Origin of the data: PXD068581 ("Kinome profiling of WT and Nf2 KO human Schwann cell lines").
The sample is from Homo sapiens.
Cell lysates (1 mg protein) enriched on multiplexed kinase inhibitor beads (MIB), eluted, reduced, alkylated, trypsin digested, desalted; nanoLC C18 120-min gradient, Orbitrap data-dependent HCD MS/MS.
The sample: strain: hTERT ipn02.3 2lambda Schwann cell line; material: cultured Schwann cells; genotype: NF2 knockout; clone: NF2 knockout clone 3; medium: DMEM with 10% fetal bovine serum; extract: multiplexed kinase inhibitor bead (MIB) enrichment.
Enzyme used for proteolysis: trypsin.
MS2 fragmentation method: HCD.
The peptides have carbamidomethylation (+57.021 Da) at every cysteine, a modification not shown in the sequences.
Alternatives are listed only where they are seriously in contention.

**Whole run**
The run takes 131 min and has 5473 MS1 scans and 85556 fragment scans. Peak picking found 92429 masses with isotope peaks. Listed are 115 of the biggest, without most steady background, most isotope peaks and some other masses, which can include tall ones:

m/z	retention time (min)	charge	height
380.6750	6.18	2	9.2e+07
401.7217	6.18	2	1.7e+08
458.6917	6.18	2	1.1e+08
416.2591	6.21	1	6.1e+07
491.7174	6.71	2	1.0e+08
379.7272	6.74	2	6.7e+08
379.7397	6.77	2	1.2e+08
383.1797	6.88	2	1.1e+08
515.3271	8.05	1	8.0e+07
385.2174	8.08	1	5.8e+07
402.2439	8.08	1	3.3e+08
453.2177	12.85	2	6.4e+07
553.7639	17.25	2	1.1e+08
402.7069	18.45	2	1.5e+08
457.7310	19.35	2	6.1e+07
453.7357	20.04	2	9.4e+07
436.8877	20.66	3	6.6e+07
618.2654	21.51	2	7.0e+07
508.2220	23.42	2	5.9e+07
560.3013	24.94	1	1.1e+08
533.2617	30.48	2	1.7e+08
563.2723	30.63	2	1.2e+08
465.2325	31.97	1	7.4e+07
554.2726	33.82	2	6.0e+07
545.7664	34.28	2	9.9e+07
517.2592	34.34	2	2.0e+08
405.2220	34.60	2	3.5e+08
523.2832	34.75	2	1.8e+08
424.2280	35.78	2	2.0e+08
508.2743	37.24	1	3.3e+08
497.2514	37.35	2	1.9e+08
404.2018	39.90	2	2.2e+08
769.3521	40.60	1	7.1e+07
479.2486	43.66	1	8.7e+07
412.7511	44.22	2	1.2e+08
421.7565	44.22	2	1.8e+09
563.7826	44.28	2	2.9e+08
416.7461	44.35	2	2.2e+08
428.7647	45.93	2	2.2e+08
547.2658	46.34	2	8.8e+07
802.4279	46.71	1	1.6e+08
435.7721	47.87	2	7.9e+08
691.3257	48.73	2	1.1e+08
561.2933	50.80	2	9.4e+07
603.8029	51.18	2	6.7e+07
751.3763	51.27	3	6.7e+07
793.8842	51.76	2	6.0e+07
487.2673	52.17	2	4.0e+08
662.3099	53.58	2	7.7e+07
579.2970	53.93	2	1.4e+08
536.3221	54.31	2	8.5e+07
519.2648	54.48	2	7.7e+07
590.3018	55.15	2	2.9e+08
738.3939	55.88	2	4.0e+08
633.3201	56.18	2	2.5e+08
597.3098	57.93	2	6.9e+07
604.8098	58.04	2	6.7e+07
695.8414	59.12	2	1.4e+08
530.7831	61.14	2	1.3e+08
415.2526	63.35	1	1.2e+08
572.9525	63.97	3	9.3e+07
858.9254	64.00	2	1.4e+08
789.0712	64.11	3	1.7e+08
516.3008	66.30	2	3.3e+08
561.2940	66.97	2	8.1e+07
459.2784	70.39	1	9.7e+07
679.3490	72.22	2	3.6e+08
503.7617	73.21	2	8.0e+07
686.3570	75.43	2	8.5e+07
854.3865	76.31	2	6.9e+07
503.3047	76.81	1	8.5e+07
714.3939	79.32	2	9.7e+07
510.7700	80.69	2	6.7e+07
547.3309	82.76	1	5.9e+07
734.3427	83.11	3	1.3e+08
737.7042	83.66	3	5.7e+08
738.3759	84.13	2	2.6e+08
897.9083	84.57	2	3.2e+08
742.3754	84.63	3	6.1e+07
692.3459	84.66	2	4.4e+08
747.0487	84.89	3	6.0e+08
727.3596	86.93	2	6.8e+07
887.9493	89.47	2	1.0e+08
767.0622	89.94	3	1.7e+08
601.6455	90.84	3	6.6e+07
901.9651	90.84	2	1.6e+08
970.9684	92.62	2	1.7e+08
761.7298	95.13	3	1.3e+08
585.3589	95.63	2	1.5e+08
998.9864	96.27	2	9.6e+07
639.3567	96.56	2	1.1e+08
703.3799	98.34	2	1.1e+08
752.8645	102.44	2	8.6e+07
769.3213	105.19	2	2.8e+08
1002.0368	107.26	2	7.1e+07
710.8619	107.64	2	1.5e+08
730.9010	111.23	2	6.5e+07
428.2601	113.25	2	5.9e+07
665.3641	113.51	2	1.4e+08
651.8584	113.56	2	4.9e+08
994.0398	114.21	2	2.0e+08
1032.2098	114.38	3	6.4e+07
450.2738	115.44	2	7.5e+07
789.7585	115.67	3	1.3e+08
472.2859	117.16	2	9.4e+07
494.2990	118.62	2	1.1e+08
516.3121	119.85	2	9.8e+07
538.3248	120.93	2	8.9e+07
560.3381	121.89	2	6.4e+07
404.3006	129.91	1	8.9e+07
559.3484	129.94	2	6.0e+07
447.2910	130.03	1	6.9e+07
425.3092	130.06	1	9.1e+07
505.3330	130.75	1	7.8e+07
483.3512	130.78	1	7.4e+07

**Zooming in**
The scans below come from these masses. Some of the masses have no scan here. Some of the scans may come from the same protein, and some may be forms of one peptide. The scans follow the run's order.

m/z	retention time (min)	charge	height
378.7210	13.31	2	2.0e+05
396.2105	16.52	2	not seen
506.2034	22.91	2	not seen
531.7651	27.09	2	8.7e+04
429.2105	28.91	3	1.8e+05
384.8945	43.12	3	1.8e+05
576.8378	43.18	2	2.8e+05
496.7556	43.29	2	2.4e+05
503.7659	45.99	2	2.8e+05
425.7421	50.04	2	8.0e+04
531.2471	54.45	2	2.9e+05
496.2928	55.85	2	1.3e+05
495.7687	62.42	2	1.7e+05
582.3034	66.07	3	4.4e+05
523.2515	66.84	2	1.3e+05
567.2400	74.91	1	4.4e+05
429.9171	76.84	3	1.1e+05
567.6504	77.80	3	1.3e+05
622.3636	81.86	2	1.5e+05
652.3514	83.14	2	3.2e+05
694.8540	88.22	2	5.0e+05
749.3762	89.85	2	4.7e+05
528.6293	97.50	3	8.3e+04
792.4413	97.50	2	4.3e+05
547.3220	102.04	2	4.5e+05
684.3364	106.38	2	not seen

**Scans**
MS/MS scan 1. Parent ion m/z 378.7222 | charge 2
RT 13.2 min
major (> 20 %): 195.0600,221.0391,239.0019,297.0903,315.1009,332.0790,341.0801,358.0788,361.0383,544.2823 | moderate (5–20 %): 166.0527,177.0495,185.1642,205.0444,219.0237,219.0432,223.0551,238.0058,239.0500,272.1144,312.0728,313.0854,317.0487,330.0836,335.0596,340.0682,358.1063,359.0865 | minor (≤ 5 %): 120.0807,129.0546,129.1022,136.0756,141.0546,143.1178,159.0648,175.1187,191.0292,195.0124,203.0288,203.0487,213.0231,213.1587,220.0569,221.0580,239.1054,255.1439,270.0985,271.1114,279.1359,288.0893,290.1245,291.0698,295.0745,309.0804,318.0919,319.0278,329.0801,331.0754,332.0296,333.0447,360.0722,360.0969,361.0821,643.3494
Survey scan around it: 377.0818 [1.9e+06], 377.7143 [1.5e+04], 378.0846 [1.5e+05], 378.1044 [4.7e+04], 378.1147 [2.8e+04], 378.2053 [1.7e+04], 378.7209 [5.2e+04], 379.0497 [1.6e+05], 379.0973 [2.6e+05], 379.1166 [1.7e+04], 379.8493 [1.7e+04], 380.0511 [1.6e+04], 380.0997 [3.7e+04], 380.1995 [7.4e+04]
Rank 1: unidentified

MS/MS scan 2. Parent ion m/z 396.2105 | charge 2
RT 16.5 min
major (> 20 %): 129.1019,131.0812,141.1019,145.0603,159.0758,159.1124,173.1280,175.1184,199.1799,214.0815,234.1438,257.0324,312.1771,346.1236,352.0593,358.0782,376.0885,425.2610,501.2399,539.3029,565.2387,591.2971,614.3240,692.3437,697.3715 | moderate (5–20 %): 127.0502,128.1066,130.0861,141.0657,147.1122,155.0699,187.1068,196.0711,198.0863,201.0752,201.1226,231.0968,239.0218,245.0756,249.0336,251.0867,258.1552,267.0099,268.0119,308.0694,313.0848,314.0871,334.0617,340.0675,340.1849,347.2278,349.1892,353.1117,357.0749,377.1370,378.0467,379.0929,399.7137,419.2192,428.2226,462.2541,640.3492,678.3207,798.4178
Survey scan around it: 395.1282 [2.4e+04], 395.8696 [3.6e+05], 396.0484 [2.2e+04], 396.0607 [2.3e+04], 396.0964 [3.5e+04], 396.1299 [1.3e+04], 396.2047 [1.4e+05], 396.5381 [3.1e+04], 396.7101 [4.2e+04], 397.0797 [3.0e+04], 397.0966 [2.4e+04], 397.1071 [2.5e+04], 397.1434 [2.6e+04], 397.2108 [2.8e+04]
Rank 1: VTEDLSK, probability 90%
Protein: Serine/threonine-protein kinase mTOR (MTOR, P42345)
Peak assignments: 692.3437 is y6+, 234.1438 is y2+, 173.1280 is a2+, 591.2971 is y5+, 129.1019 is y1-H2O+, 347.2278 is y3+, 147.1122 is y1+, 201.1226 is b2+, 462.2541 is y4+, 130.0861 is y1-NH3+
Further peaks fit a co-eluting peptide: GSSVGTGTNLHR, charge 3, m/z 395.87; its peaks: 145.0603 is b2+, 175.1184 is y1+, 312.1771 is y2+, 425.2610 is y3+, 539.3029 is y4+, 640.3492 is y5+, 697.3715 is y6+, 798.4178 is y7+

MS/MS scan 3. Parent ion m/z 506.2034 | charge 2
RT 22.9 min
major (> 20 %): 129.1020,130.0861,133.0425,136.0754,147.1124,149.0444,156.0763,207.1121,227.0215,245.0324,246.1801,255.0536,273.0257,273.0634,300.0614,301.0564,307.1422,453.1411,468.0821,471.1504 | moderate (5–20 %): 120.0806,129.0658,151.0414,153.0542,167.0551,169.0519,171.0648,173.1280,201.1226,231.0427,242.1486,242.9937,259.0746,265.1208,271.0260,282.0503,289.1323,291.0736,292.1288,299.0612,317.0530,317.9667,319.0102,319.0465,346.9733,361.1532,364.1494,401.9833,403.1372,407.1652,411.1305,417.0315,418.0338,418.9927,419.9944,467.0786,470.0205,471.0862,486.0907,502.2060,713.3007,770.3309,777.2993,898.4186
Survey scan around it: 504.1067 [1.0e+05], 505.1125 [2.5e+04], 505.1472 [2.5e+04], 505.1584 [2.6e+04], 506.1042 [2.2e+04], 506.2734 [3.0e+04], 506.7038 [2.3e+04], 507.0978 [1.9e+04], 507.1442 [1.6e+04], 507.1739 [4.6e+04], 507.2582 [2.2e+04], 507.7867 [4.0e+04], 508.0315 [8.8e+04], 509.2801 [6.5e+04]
Rank 1: AYGAM[Oxidation]VSCH, probability 75%
Protein: Serine/threonine-protein kinase mTOR (MTOR, P42345), if the peptide is right
Peak assignments: 136.0754 is Y immonium, 207.1121 is a2+, 133.0425 is C(cam) immonium, 156.0763 is y1+, 713.3007 is y7-CH4SO+, 403.1372 is y3+, 502.2060 is y4+, 777.2993 is y7+, 292.1288 is b3+

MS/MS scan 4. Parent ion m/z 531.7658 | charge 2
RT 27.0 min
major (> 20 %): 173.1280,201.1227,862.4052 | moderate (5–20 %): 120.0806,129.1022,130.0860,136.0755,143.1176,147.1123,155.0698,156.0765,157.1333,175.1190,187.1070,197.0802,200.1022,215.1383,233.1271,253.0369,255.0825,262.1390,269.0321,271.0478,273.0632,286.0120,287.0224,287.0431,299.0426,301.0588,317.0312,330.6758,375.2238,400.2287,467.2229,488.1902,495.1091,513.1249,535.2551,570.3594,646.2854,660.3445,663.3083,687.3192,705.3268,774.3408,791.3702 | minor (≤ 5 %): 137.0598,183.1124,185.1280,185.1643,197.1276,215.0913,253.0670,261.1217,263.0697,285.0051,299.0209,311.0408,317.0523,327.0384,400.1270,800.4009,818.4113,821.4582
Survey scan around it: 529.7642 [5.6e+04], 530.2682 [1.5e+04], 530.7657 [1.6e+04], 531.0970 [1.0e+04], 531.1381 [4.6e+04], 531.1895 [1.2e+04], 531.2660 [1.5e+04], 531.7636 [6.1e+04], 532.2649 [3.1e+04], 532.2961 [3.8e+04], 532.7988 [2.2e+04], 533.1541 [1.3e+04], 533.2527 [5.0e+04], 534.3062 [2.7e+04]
Rank 1: SLAQQCIDK, probability 99%
Protein: Serine/threonine-protein kinase mTOR (MTOR, P42345)
Peak assignments: 173.1280 is a2+, 862.4052 is y7+, 201.1227 is b2+, 147.1123 is y1+, 129.1022 is y1-H2O+, 130.0860 is y1-NH3+, 774.3408 is y6-NH3+, 663.3083 is y5+, 535.2551 is y4+, 262.1390 is y2+, 646.2854 is y5-NH3+, 791.3702 is y6+, 200.1022 is internal AQ, 375.2238 is y3+, 488.1902 is internal AQQC, 157.1333 is internal LA-CO, 185.1280 is internal LA, 183.1124 is b2-H2O+

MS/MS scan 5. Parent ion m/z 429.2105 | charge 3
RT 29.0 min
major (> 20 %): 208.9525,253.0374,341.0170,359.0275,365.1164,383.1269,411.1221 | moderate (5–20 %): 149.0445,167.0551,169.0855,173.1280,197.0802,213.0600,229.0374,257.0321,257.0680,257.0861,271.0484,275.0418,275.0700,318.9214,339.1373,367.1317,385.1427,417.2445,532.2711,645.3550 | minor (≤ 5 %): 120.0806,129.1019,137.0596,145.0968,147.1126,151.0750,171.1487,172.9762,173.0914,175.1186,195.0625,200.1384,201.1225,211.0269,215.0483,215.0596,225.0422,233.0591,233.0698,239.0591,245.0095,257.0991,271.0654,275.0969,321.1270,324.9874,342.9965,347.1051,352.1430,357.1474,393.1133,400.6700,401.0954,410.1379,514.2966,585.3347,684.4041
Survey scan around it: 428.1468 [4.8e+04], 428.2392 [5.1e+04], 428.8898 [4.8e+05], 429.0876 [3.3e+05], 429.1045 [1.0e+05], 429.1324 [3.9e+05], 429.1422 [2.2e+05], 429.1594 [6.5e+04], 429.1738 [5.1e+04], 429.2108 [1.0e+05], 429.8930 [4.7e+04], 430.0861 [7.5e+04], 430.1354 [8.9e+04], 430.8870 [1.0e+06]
Rank 1: SLVVSPHEDM[Oxidation]R, probability 90%
Protein: Serine/threonine-protein kinase mTOR (MTOR, P42345)
Peak assignments: 173.1280 is a2+, 201.1225 is b2+, 275.0969 is y4-NH3++, 175.1186 is y1+, 400.6700 is y6++, 352.1430 is y5++
Further peaks fit a co-eluting peptide: TAVAPIER, charge 2, m/z 428.75; its peaks: 173.0914 is b2+, 417.2445 is y3+, 514.2966 is y4+, 585.3347 is y5+, 684.4041 is y6+

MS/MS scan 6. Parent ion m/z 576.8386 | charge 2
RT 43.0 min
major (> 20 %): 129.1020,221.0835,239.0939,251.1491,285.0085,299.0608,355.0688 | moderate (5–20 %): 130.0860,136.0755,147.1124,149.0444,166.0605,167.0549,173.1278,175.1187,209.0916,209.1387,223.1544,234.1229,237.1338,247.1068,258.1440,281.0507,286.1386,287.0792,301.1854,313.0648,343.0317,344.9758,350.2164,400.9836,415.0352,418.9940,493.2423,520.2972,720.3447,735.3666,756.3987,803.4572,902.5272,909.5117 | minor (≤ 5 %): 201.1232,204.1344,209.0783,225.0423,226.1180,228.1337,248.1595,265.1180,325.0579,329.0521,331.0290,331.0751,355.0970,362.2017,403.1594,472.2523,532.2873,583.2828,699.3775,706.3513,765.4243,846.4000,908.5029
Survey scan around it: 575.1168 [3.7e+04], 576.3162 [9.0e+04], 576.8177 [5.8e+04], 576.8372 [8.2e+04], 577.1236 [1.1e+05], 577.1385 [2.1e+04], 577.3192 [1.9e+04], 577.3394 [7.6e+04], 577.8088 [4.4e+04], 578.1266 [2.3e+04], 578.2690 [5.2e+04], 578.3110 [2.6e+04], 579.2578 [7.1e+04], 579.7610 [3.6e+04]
Rank 1: LHVSTINLQK, probability 99%
Protein: Serine/threonine-protein kinase mTOR (MTOR, P42345)
Peak assignments: 251.1491 is b2+, 129.1020 is y1-H2O+, 902.5272 is y8+, 147.1124 is y1+, 803.4572 is y7+, 350.2164 is b3+, 520.2972 is y9++, 130.0860 is y1-NH3+, 223.1544 is a2+, 258.1440 is y2-NH3+, 765.4243 is b7+

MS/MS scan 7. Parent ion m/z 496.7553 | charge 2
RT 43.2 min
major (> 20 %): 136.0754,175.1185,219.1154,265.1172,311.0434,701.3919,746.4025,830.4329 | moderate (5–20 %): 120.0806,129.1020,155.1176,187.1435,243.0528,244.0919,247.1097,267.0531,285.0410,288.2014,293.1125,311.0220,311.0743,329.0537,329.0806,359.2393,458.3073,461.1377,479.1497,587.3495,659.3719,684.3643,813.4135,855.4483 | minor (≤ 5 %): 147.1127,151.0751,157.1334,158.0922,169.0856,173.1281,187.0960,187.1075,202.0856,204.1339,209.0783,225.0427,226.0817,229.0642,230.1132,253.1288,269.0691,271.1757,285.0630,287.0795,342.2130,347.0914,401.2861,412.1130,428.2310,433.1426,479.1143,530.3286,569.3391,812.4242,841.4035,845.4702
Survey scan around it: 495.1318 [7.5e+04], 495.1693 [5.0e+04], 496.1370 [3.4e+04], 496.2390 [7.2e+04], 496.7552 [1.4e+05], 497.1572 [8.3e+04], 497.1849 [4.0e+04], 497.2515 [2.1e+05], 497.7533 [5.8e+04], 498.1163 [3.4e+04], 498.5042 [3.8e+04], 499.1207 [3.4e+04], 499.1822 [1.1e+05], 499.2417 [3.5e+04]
Rank 1: M[Oxidation]VSEELIR, probability 99%
Protein: Serine/threonine-protein kinase mTOR (MTOR, P42345)
Peak assignments: 746.4025 is y6+, 175.1185 is y1+, 219.1154 is a2+, 288.2014 is y2+, 659.3719 is y5+, 247.1097 is b2+, 271.1757 is y2-NH3+, 158.0922 is y1-NH3+, 845.4702 is y7+, 530.3286 is y4+, 401.2861 is y3+

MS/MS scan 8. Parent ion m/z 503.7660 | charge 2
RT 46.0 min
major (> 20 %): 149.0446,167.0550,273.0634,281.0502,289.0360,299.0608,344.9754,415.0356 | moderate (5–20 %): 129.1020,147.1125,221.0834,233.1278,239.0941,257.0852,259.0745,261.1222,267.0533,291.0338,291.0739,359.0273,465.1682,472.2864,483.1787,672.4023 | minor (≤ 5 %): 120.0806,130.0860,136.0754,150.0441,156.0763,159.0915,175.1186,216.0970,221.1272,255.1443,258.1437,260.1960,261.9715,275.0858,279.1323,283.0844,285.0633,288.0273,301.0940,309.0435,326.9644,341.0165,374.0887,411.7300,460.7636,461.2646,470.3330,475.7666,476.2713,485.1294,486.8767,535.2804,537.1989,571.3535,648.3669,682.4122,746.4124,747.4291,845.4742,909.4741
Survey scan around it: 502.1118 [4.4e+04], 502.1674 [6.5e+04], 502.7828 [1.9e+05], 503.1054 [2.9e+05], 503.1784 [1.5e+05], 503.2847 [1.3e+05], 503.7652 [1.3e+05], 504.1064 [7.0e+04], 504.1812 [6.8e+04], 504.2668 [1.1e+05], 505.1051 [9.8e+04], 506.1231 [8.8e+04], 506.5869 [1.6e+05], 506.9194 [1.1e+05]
Rank 1: PYM[Oxidation]EPILK, probability 70%
Protein: Serine/threonine-protein kinase mTOR (MTOR, P42345), if the peptide is right
Peak assignments: 147.1125 is y1+, 233.1278 is a2+, 129.1020 is y1-H2O+, 261.1222 is b2+, 260.1960 is y2+, 136.0754 is Y immonium, 537.1989 is b4+, 845.4742 is y7-CH4SO+, 130.0860 is y1-NH3+, 470.3330 is y4+, 746.4124 is y6+, 909.4741 is y7+, 682.4122 is y6-CH4SO+

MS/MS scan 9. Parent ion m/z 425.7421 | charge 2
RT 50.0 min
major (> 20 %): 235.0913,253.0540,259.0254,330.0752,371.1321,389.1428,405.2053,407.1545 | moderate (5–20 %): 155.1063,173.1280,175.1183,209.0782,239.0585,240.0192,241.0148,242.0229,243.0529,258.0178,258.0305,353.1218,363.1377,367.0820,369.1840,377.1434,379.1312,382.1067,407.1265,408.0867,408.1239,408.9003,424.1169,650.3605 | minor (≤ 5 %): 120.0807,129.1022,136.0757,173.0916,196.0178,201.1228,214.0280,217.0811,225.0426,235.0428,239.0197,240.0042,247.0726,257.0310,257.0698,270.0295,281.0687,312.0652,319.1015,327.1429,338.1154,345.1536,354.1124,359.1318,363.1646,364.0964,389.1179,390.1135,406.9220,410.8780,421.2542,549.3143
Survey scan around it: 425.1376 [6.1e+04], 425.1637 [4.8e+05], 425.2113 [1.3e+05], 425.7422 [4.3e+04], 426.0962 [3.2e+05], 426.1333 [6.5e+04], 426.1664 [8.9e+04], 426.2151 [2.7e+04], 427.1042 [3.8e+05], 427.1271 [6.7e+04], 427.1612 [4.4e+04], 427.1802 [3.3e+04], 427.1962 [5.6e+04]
Rank 1: SLTQFVR, probability 40%
Protein: Serine/threonine-protein kinase mTOR (MTOR, P42345) (or a close relative), if the peptide is right
Peak assignments: 173.1280 is a2+, 650.3605 is y5+, 175.1183 is y1+, 421.2542 is y3+, 549.3143 is y4+, 201.1228 is b2+, 120.0807 is F immonium

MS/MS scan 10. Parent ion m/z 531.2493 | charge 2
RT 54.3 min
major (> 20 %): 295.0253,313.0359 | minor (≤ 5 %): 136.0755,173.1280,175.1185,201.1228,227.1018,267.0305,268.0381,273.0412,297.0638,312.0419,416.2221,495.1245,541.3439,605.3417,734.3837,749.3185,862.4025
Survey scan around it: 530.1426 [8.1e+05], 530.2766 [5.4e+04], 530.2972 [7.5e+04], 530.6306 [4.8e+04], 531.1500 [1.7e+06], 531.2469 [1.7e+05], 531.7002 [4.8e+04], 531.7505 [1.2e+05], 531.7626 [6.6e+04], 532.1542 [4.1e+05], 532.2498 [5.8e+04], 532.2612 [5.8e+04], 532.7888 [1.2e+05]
Rank 1: DDPELM[Oxidation]LGR, probability 90%
Protein: Serine/threonine-protein kinase mTOR (MTOR, P42345)
Peak assignments: 416.2221 is y7++, 734.3837 is y6+, 605.3417 is y5+, 541.3439 is y5-CH4SO+, 175.1185 is y1+

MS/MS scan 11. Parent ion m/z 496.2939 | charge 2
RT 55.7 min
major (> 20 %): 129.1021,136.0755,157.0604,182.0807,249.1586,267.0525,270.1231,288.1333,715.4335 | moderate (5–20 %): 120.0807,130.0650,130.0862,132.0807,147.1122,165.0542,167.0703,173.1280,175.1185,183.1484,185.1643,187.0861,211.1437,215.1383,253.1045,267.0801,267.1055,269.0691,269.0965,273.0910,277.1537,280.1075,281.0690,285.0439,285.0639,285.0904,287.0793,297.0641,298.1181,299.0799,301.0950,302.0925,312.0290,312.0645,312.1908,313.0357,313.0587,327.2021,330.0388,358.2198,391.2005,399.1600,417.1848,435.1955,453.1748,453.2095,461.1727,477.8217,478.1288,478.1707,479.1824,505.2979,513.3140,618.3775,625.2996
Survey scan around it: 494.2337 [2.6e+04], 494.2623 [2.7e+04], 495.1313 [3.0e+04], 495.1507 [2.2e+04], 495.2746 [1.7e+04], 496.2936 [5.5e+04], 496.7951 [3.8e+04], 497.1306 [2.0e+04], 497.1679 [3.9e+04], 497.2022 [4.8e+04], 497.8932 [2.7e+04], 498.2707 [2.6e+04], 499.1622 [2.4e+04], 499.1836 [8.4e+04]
Rank 1: IYPLTVASK, probability 98%
Protein: Serine/threonine-protein kinase mTOR (MTOR, P42345)
Peak assignments: 136.0755 is Y immonium, 249.1586 is a2+, 715.4335 is y7+, 129.1021 is y1-H2O+, 358.2198 is y7++, 505.2979 is y5+, 147.1122 is y1+, 618.3775 is y6+, 130.0862 is y1-NH3+, 277.1537 is b2+, 312.1908 is internal PLT

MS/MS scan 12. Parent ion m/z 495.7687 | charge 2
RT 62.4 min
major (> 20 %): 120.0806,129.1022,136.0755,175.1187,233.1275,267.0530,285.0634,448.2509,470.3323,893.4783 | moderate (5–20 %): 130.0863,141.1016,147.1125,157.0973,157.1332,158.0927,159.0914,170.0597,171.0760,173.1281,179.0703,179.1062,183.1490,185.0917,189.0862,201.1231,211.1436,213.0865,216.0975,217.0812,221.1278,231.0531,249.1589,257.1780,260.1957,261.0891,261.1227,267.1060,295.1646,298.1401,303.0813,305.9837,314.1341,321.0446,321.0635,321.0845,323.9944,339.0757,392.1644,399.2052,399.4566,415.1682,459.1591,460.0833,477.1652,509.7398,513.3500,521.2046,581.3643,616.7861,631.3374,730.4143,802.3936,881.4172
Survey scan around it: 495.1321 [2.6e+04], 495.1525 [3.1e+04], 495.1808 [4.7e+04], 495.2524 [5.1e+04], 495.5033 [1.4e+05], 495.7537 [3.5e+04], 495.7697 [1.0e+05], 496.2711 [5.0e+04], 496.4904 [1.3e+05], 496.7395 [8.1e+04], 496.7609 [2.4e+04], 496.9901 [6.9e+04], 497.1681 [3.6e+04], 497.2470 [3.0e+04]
Rank 1: PYMEPILK, probability 99%
Protein: Serine/threonine-protein kinase mTOR (MTOR, P42345)
Peak assignments: 233.1275 is a2+, 136.0755 is Y immonium, 129.1022 is y1-H2O+, 470.3323 is y4+, 893.4783 is y7+, 147.1125 is y1+, 730.4143 is y6+, 261.1227 is b2+, 260.1957 is y2+, 521.2046 is b4+, 130.0863 is y1-NH3+, 581.3643 is y5-H2O+, 392.1644 is b3+

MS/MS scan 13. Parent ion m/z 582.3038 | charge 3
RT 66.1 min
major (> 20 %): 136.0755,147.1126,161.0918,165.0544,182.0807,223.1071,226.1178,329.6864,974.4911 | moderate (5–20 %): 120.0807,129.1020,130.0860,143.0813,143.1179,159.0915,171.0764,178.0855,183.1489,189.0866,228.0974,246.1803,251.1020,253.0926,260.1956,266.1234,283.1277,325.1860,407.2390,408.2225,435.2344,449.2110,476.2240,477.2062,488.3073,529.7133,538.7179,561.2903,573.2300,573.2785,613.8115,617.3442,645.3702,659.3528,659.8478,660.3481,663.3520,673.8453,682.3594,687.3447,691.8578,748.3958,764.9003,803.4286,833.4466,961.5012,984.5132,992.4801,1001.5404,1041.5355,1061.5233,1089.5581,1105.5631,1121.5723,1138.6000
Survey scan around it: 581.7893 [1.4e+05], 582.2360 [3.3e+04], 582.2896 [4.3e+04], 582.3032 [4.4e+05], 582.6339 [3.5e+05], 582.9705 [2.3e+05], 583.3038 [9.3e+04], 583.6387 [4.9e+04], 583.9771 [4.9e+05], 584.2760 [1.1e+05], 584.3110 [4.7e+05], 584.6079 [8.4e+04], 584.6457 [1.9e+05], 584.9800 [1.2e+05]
Rank 1: QLDHPLPTVHPQVTY, probability 90%
Protein: Serine/threonine-protein kinase mTOR (MTOR, P42345)
Peak assignments: 136.0755 is Y immonium, 182.0807 is y1+, 673.8453 is b12-NH3++, 476.2240 is b4-H2O+, 283.1277 is y2+, 477.2062 is b4-NH3+, 660.3481 is internal PTVHPQ, 325.1860 is internal PQV, 1121.5723 is b10-NH3+, 435.2344 is internal PTVH, 687.3447 is b6-NH3+, 561.2903 is b10-NH3++, 682.3594 is b12++, 984.5132 is b9-NH3+, 1138.6000 is b10+, 1001.5404 is b9+, 645.3702 is internal PLPTVH, 573.2785 is b5-H2O+, 1041.5355 is y9+

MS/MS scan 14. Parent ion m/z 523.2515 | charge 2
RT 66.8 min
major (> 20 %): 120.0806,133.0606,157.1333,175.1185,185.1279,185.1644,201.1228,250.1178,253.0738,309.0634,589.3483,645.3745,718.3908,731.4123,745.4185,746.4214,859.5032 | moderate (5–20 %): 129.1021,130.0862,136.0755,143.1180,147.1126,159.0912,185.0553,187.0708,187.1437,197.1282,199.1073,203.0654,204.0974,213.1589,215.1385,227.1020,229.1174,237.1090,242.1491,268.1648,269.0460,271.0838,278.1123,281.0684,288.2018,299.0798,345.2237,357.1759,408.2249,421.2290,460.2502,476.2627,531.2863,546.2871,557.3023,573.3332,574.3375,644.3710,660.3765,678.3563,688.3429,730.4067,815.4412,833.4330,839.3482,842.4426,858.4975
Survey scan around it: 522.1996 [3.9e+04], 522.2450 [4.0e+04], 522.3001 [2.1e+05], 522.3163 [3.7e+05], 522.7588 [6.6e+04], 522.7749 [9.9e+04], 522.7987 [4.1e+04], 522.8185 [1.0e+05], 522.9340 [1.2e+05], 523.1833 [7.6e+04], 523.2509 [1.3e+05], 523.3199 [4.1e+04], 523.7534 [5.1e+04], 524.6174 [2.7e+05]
Relative to scan 10, the neutral mass is about 16.00 Da lighter. Recurring here: scan 10's y1+. Shifted by that mass, divided by the ion's charge: that scan's y5+ to 589.3483, y6+ to 718.3908, y7++ to 408.2249.
Rank 1: DDPELMLGR, probability 90%
Protein: Serine/threonine-protein kinase mTOR (MTOR, P42345)
Peak assignments: 589.3483 is y5+, 175.1185 is y1+, 718.3908 is y6+, 408.2249 is y7++, 345.2237 is y3+, 476.2627 is y4+, 815.4412 is y7+, 203.0654 is a2+
Further peaks fit a co-eluting peptide: AIITALGVER, charge 2, m/z 521.81; its peaks: 185.1279 is b2+, 460.2502 is y4+, 573.3332 is y5+, 644.3710 is y6+, 745.4185 is y7+, 858.4975 is y8+

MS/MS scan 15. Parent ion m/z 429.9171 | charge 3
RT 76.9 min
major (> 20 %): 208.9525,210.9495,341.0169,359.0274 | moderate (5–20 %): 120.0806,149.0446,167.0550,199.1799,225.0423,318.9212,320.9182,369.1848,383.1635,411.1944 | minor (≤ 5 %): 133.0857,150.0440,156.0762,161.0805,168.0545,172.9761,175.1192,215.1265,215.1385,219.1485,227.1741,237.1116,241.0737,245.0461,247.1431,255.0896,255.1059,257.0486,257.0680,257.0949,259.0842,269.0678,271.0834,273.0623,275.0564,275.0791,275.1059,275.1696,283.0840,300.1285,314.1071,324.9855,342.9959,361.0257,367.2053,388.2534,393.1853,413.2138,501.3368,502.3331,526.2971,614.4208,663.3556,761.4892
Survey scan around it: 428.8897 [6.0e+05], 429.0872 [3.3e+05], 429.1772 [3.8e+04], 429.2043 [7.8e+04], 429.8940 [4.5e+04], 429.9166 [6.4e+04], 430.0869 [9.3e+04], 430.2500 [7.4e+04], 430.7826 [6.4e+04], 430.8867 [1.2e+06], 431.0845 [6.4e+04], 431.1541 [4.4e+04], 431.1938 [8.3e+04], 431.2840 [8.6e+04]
Rank 1: LLTPSIHLISGH, probability 80%
Protein: Serine/threonine-protein kinase mTOR (MTOR, P42345), if the peptide is right
Peak assignments: 199.1799 is a2+, 156.0762 is y1+, 227.1741 is b2+, 526.2971 is y5+, 663.3556 is y6+, 300.1285 is y3+, 413.2138 is y4+

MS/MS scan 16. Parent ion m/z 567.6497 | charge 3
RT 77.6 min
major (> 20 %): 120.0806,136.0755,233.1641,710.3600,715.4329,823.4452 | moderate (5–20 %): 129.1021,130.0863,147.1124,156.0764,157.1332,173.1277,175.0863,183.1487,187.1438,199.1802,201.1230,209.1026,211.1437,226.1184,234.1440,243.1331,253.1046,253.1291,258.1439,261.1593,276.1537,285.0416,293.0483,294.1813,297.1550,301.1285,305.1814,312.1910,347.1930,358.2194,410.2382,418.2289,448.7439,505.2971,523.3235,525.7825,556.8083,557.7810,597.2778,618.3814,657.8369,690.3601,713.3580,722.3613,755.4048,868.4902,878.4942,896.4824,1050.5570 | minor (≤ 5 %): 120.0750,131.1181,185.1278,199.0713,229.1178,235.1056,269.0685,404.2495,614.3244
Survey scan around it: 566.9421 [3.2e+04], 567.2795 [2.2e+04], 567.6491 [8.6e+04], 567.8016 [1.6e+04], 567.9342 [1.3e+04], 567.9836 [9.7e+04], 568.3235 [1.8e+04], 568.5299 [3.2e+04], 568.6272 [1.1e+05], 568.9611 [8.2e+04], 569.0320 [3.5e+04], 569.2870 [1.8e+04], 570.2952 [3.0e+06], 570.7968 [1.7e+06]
Compared with scan 11, the neutral mass is about 709.35 Da heavier. Recurring here: scan 11's y1+, y5+, y6+, y7+ and y7++.
Rank 1: YHPQALIYPLTVASK, probability 99%
Protein: Serine/threonine-protein kinase mTOR (MTOR, P42345)
Peak assignments: 136.0755 is Y immonium, 715.4329 is y7+, 710.3600 is b6+, 823.4452 is b7+, 129.1021 is y1-H2O+, 147.1124 is y1+, 358.2194 is y7++, 410.2382 is internal PQAL, 597.2778 is b5+, 505.2971 is y5+, 305.1814 is y3+, 234.1440 is y2+, 130.0863 is y1-NH3+, 301.1285 is b2+, 297.1550 is internal PQA, 618.3814 is y6+, 878.4942 is y8+, 523.3235 is internal PQALI, 258.1439 is internal VAS, 294.1813 is internal PLT-H2O, 312.1910 is internal PLT, 404.2495 is y4+

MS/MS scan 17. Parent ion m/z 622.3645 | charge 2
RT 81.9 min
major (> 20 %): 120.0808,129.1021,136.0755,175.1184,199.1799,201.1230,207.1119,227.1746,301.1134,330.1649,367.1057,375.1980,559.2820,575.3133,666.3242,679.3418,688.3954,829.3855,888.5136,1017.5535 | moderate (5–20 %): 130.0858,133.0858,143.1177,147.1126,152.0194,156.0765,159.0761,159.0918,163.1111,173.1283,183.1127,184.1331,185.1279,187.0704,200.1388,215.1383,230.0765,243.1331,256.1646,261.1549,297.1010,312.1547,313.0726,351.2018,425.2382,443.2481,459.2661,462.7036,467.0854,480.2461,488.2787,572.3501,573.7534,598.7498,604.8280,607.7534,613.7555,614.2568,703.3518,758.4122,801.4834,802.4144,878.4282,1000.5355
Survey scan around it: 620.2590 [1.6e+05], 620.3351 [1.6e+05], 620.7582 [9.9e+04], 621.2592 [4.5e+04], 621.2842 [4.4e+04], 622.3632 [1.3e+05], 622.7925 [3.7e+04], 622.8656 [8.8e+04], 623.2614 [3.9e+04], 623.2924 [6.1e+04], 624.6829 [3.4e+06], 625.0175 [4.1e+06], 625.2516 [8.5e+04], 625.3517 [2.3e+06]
Rank 1: ILESLISINNK, probability 99%
Protein: Serine/threonine-protein kinase mTOR (MTOR, P42345)
Peak assignments: 199.1799 is a2+, 1017.5535 is y9+, 227.1746 is b2+, 575.3133 is y5+, 688.3954 is y6+, 129.1021 is y1-H2O+, 888.5136 is y8+, 375.1980 is y3+, 330.1649 is internal LES, 312.1547 is internal LES-H2O, 147.1126 is y1+, 425.2382 is b4-H2O+, 443.2481 is b4+, 261.1549 is y2+, 801.4834 is y7+, 130.0858 is y1-NH3+, 1000.5355 is y9-NH3+, 488.2787 is y4+

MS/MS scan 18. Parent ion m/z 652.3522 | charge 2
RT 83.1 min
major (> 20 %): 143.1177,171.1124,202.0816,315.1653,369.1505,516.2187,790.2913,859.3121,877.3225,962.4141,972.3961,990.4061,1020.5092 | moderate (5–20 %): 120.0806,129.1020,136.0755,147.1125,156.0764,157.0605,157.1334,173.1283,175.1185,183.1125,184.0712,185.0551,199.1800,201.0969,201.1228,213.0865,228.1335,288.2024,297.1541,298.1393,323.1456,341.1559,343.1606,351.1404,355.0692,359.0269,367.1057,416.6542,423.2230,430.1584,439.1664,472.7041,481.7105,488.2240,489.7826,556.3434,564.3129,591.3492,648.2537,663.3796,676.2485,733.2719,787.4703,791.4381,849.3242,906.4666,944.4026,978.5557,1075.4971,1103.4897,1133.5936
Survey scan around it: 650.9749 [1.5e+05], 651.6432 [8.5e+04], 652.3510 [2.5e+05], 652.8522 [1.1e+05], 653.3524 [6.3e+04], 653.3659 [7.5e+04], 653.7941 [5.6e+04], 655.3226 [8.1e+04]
Rank 1: VALNDQVFEIR, probability 99%
Protein: Serine/threonine-protein kinase mTOR (MTOR, P42345)
Peak assignments: 171.1124 is b2+, 1020.5092 is y8+, 143.1177 is a2+, 564.3129 is y4+, 906.4666 is y7+, 120.0806 is F immonium, 791.4381 is y6+, 663.3796 is y5+, 1133.5936 is y9+, 175.1185 is y1+, 288.2024 is y2+

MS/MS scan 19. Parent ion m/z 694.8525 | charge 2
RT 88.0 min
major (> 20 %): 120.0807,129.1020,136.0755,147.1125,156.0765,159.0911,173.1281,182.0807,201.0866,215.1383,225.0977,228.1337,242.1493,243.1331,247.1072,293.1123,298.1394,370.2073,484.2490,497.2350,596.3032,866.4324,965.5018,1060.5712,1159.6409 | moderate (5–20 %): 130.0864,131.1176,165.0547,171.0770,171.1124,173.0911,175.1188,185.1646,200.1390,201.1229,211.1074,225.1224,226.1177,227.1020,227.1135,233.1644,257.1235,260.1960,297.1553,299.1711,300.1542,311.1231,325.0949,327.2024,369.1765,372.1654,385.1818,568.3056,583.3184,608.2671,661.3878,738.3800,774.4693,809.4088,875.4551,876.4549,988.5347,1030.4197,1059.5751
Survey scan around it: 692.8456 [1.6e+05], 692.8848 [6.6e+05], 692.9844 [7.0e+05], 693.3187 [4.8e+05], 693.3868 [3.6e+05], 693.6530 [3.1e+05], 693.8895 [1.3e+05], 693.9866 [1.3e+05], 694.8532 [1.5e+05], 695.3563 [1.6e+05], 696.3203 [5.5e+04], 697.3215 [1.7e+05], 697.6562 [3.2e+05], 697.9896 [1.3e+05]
Rank 1: LQQPEAAAGVLEY, probability 99%
Protein: Serine/threonine-protein kinase mTOR (MTOR, P42345)
Peak assignments: 228.1337 is internal AGV, 293.1123 is y2-H2O+, 136.0755 is Y immonium, 182.0807 is y1+, 242.1493 is b2+, 866.4324 is b9+, 1060.5712 is b11-H2O+, 370.2073 is b3+, 298.1394 is internal PEA, 497.2350 is internal PEAAAG, 965.5018 is b10+, 596.3032 is b5+, 568.3056 is a5+, 225.1224 is b2-NH3+, 369.1765 is internal PEAA, 738.3800 is b7+, 299.1711 is internal AAGV, 809.4088 is b8+, 311.1231 is y2+

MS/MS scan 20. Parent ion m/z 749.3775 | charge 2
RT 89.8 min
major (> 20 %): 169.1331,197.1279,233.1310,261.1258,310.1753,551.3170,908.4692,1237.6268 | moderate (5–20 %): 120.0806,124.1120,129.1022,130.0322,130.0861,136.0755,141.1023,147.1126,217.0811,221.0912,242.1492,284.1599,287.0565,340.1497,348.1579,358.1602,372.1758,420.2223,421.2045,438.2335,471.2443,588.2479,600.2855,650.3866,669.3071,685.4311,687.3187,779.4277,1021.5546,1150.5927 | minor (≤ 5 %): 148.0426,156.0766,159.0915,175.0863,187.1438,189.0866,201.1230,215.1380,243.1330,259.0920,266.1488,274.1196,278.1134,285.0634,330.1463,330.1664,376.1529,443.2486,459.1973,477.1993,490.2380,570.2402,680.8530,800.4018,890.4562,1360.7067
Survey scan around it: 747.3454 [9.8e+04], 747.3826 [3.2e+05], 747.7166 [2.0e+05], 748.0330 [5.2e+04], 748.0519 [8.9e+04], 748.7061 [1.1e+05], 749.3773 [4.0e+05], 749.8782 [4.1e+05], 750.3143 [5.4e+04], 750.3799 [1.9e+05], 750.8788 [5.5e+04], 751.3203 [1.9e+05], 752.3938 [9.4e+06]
Rank 1: M[Oxidation]LSELEEVIQYK, probability 99%
Protein: Serine/threonine-protein kinase mTOR (MTOR, P42345)
Peak assignments: 233.1310 is a2+, 261.1258 is b2+, 1237.6268 is y10+, 551.3170 is y4+, 310.1753 is y2+, 197.1279 is b2-CH4SO+, 908.4692 is y7+, 438.2335 is y3+, 1021.5546 is y8+, 779.4277 is y6+, 421.2045 is y3-NH3+, 1150.5927 is y9+, 147.1126 is y1+, 129.1022 is y1-H2O+, 420.2223 is y3-H2O+, 136.0755 is Y immonium, 650.3866 is y5+, 348.1579 is b3+, 358.1602 is internal EEV, 471.2443 is internal LEEV, 242.1492 is internal IQ, 130.0861 is y1-NH3+, 372.1758 is internal ELE, 284.1599 is b3-CH4SO+, 340.1497 is internal EEV-H2O, 217.0811 is internal SE, 243.1330 is internal EL, 330.1463 is b3-H2O+, 259.0920 is internal EE, 477.1993 is b4+, 201.1230 is internal LS, 330.1664 is internal LSE, 890.4562 is y7-H2O+, 189.0866 is internal SE-CO, 443.2486 is internal LSEL, 215.1380 is internal EL-CO

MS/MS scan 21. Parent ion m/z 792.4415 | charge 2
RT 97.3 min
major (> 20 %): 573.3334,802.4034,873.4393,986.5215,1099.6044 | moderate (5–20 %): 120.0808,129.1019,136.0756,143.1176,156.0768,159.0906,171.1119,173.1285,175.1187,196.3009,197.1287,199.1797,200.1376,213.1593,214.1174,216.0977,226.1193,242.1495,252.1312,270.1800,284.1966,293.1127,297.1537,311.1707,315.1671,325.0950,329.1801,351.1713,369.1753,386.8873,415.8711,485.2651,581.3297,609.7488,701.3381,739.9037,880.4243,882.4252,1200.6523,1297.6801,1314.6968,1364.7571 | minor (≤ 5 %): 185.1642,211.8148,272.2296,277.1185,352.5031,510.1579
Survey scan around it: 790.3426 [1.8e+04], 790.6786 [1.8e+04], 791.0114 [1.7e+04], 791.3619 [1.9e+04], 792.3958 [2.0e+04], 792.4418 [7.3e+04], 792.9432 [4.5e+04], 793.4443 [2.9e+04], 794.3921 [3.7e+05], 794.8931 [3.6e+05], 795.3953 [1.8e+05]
Rank 1: GLVNTLLANDPTSLR, probability 99%
Protein: Serine/threonine-protein kinase mTOR (MTOR, P42345)
Peak assignments: 573.3334 is y5+, 986.5215 is y9+, 873.4393 is y8+, 1099.6044 is y10+, 802.4034 is y7+, 1314.6968 is y12+, 175.1187 is y1+, 143.1176 is a2+, 216.0977 is internal NT, 1200.6523 is y11+, 214.1174 is internal VN, 171.1119 is b2+, 270.1800 is b3+, 581.3297 is b6-NH3+, 213.1593 is internal LV, 1297.6801 is y12-NH3+, 315.1671 is internal VNT, 311.1707 is internal NTL-H2O, 297.1537 is internal VNT-H2O, 485.2651 is b5+, 329.1801 is internal NTL, 185.1642 is internal LV-CO

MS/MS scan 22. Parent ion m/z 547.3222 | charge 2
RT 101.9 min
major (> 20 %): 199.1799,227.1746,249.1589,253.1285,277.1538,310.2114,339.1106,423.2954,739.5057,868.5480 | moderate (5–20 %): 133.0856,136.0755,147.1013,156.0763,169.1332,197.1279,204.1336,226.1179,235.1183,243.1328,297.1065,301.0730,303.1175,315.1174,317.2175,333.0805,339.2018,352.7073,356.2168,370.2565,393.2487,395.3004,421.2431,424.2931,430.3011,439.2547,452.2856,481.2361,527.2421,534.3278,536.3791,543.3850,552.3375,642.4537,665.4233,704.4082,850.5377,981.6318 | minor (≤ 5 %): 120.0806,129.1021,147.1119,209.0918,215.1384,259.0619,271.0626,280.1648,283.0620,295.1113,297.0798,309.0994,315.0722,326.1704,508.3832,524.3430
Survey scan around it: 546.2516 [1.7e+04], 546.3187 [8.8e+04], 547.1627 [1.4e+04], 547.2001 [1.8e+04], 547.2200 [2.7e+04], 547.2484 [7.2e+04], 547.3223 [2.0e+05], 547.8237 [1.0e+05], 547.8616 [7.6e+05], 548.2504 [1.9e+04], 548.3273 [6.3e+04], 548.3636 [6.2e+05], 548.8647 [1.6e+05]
Rank 1: LYLPQLIPH, probability 45%
Protein: Serine/threonine-protein kinase mTOR (MTOR, P42345), if the peptide is right
Peak assignments: 249.1589 is a2+, 253.1285 is y2+, 277.1538 is b2+, 352.7073 is y6++, 136.0755 is Y immonium, 235.1183 is y2-H2O+, 156.0763 is y1+, 704.4082 is y6+

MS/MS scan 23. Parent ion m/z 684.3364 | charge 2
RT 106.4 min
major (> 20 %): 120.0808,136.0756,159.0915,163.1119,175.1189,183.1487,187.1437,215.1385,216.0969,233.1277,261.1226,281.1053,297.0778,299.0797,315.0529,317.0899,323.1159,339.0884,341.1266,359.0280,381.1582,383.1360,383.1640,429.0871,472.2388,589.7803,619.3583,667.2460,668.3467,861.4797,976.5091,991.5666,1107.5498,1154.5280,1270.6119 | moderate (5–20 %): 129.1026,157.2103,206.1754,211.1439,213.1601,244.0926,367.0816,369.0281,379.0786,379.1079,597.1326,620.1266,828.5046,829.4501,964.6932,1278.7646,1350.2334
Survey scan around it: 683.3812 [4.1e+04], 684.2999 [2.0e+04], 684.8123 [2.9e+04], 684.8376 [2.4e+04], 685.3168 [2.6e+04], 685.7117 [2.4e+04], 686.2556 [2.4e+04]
Rank 1: PYMDEIVTLMR, probability 99%
Protein: Serine/threonine-protein kinase mTOR (MTOR, P42345)
Peak assignments: 233.1277 is a2+, 1107.5498 is y9+, 136.0756 is Y immonium, 261.1226 is b2+, 976.5091 is y8+, 175.1189 is y1+, 1270.6119 is y10+, 861.4797 is y7+, 619.3583 is y5+

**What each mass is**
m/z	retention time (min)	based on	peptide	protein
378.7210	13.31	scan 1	unknown	-
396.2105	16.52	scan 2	VTEDLSK	MTOR
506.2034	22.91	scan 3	AYGAM[Oxidation]VSCH (uncertain)	MTOR, if the peptide is right
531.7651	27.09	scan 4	SLAQQCIDK	MTOR
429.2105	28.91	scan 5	SLVVSPHEDM[Oxidation]R	MTOR
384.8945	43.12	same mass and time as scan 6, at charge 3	LHVSTINLQK	MTOR
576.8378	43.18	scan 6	LHVSTINLQK	MTOR
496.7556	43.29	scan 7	M[Oxidation]VSEELIR	MTOR
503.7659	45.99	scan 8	PYM[Oxidation]EPILK (uncertain)	MTOR, if the peptide is right
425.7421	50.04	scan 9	SLTQFVR (only a guess)	MTOR (or a close relative), if the peptide is right
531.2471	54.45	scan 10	DDPELM[Oxidation]LGR	MTOR
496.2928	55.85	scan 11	IYPLTVASK	MTOR
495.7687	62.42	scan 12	PYMEPILK	MTOR
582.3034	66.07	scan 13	QLDHPLPTVHPQVTY	MTOR
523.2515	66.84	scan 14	DDPELMLGR	MTOR
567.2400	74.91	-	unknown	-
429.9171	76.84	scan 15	LLTPSIHLISGH (uncertain)	MTOR, if the peptide is right
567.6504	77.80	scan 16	YHPQALIYPLTVASK	MTOR
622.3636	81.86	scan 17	ILESLISINNK	MTOR
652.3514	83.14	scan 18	VALNDQVFEIR	MTOR
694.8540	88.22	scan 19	LQQPEAAAGVLEY	MTOR
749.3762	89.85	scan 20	M[Oxidation]LSELEEVIQYK	MTOR
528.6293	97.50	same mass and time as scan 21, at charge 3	GLVNTLLANDPTSLR	MTOR
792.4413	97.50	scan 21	GLVNTLLANDPTSLR	MTOR
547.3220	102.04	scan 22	LYLPQLIPH (only a guess)	MTOR, if the peptide is right
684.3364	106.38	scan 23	PYMDEIVTLMR	MTOR

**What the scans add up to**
- Scans 2, 4, 5, 6, 7, 10, 11, 12, 13, 14, 16, 17, 18, 19, 20, 21 and 23: 16 peptides of Serine/threonine-protein kinase mTOR (MTOR, P42345). These scans cover residues 698-708, 770-777, 1029-1039, 1258-1267, 1412-1435, 1472-1480, 1558-1566, 1595-1606, 1641-1651, 1684-1698, 1869-1875, 1967-1981, 2011-2018 and 2203-2217 of its 2549 residues. Scans 3, 8, 9, 15 and 22 may belong here too.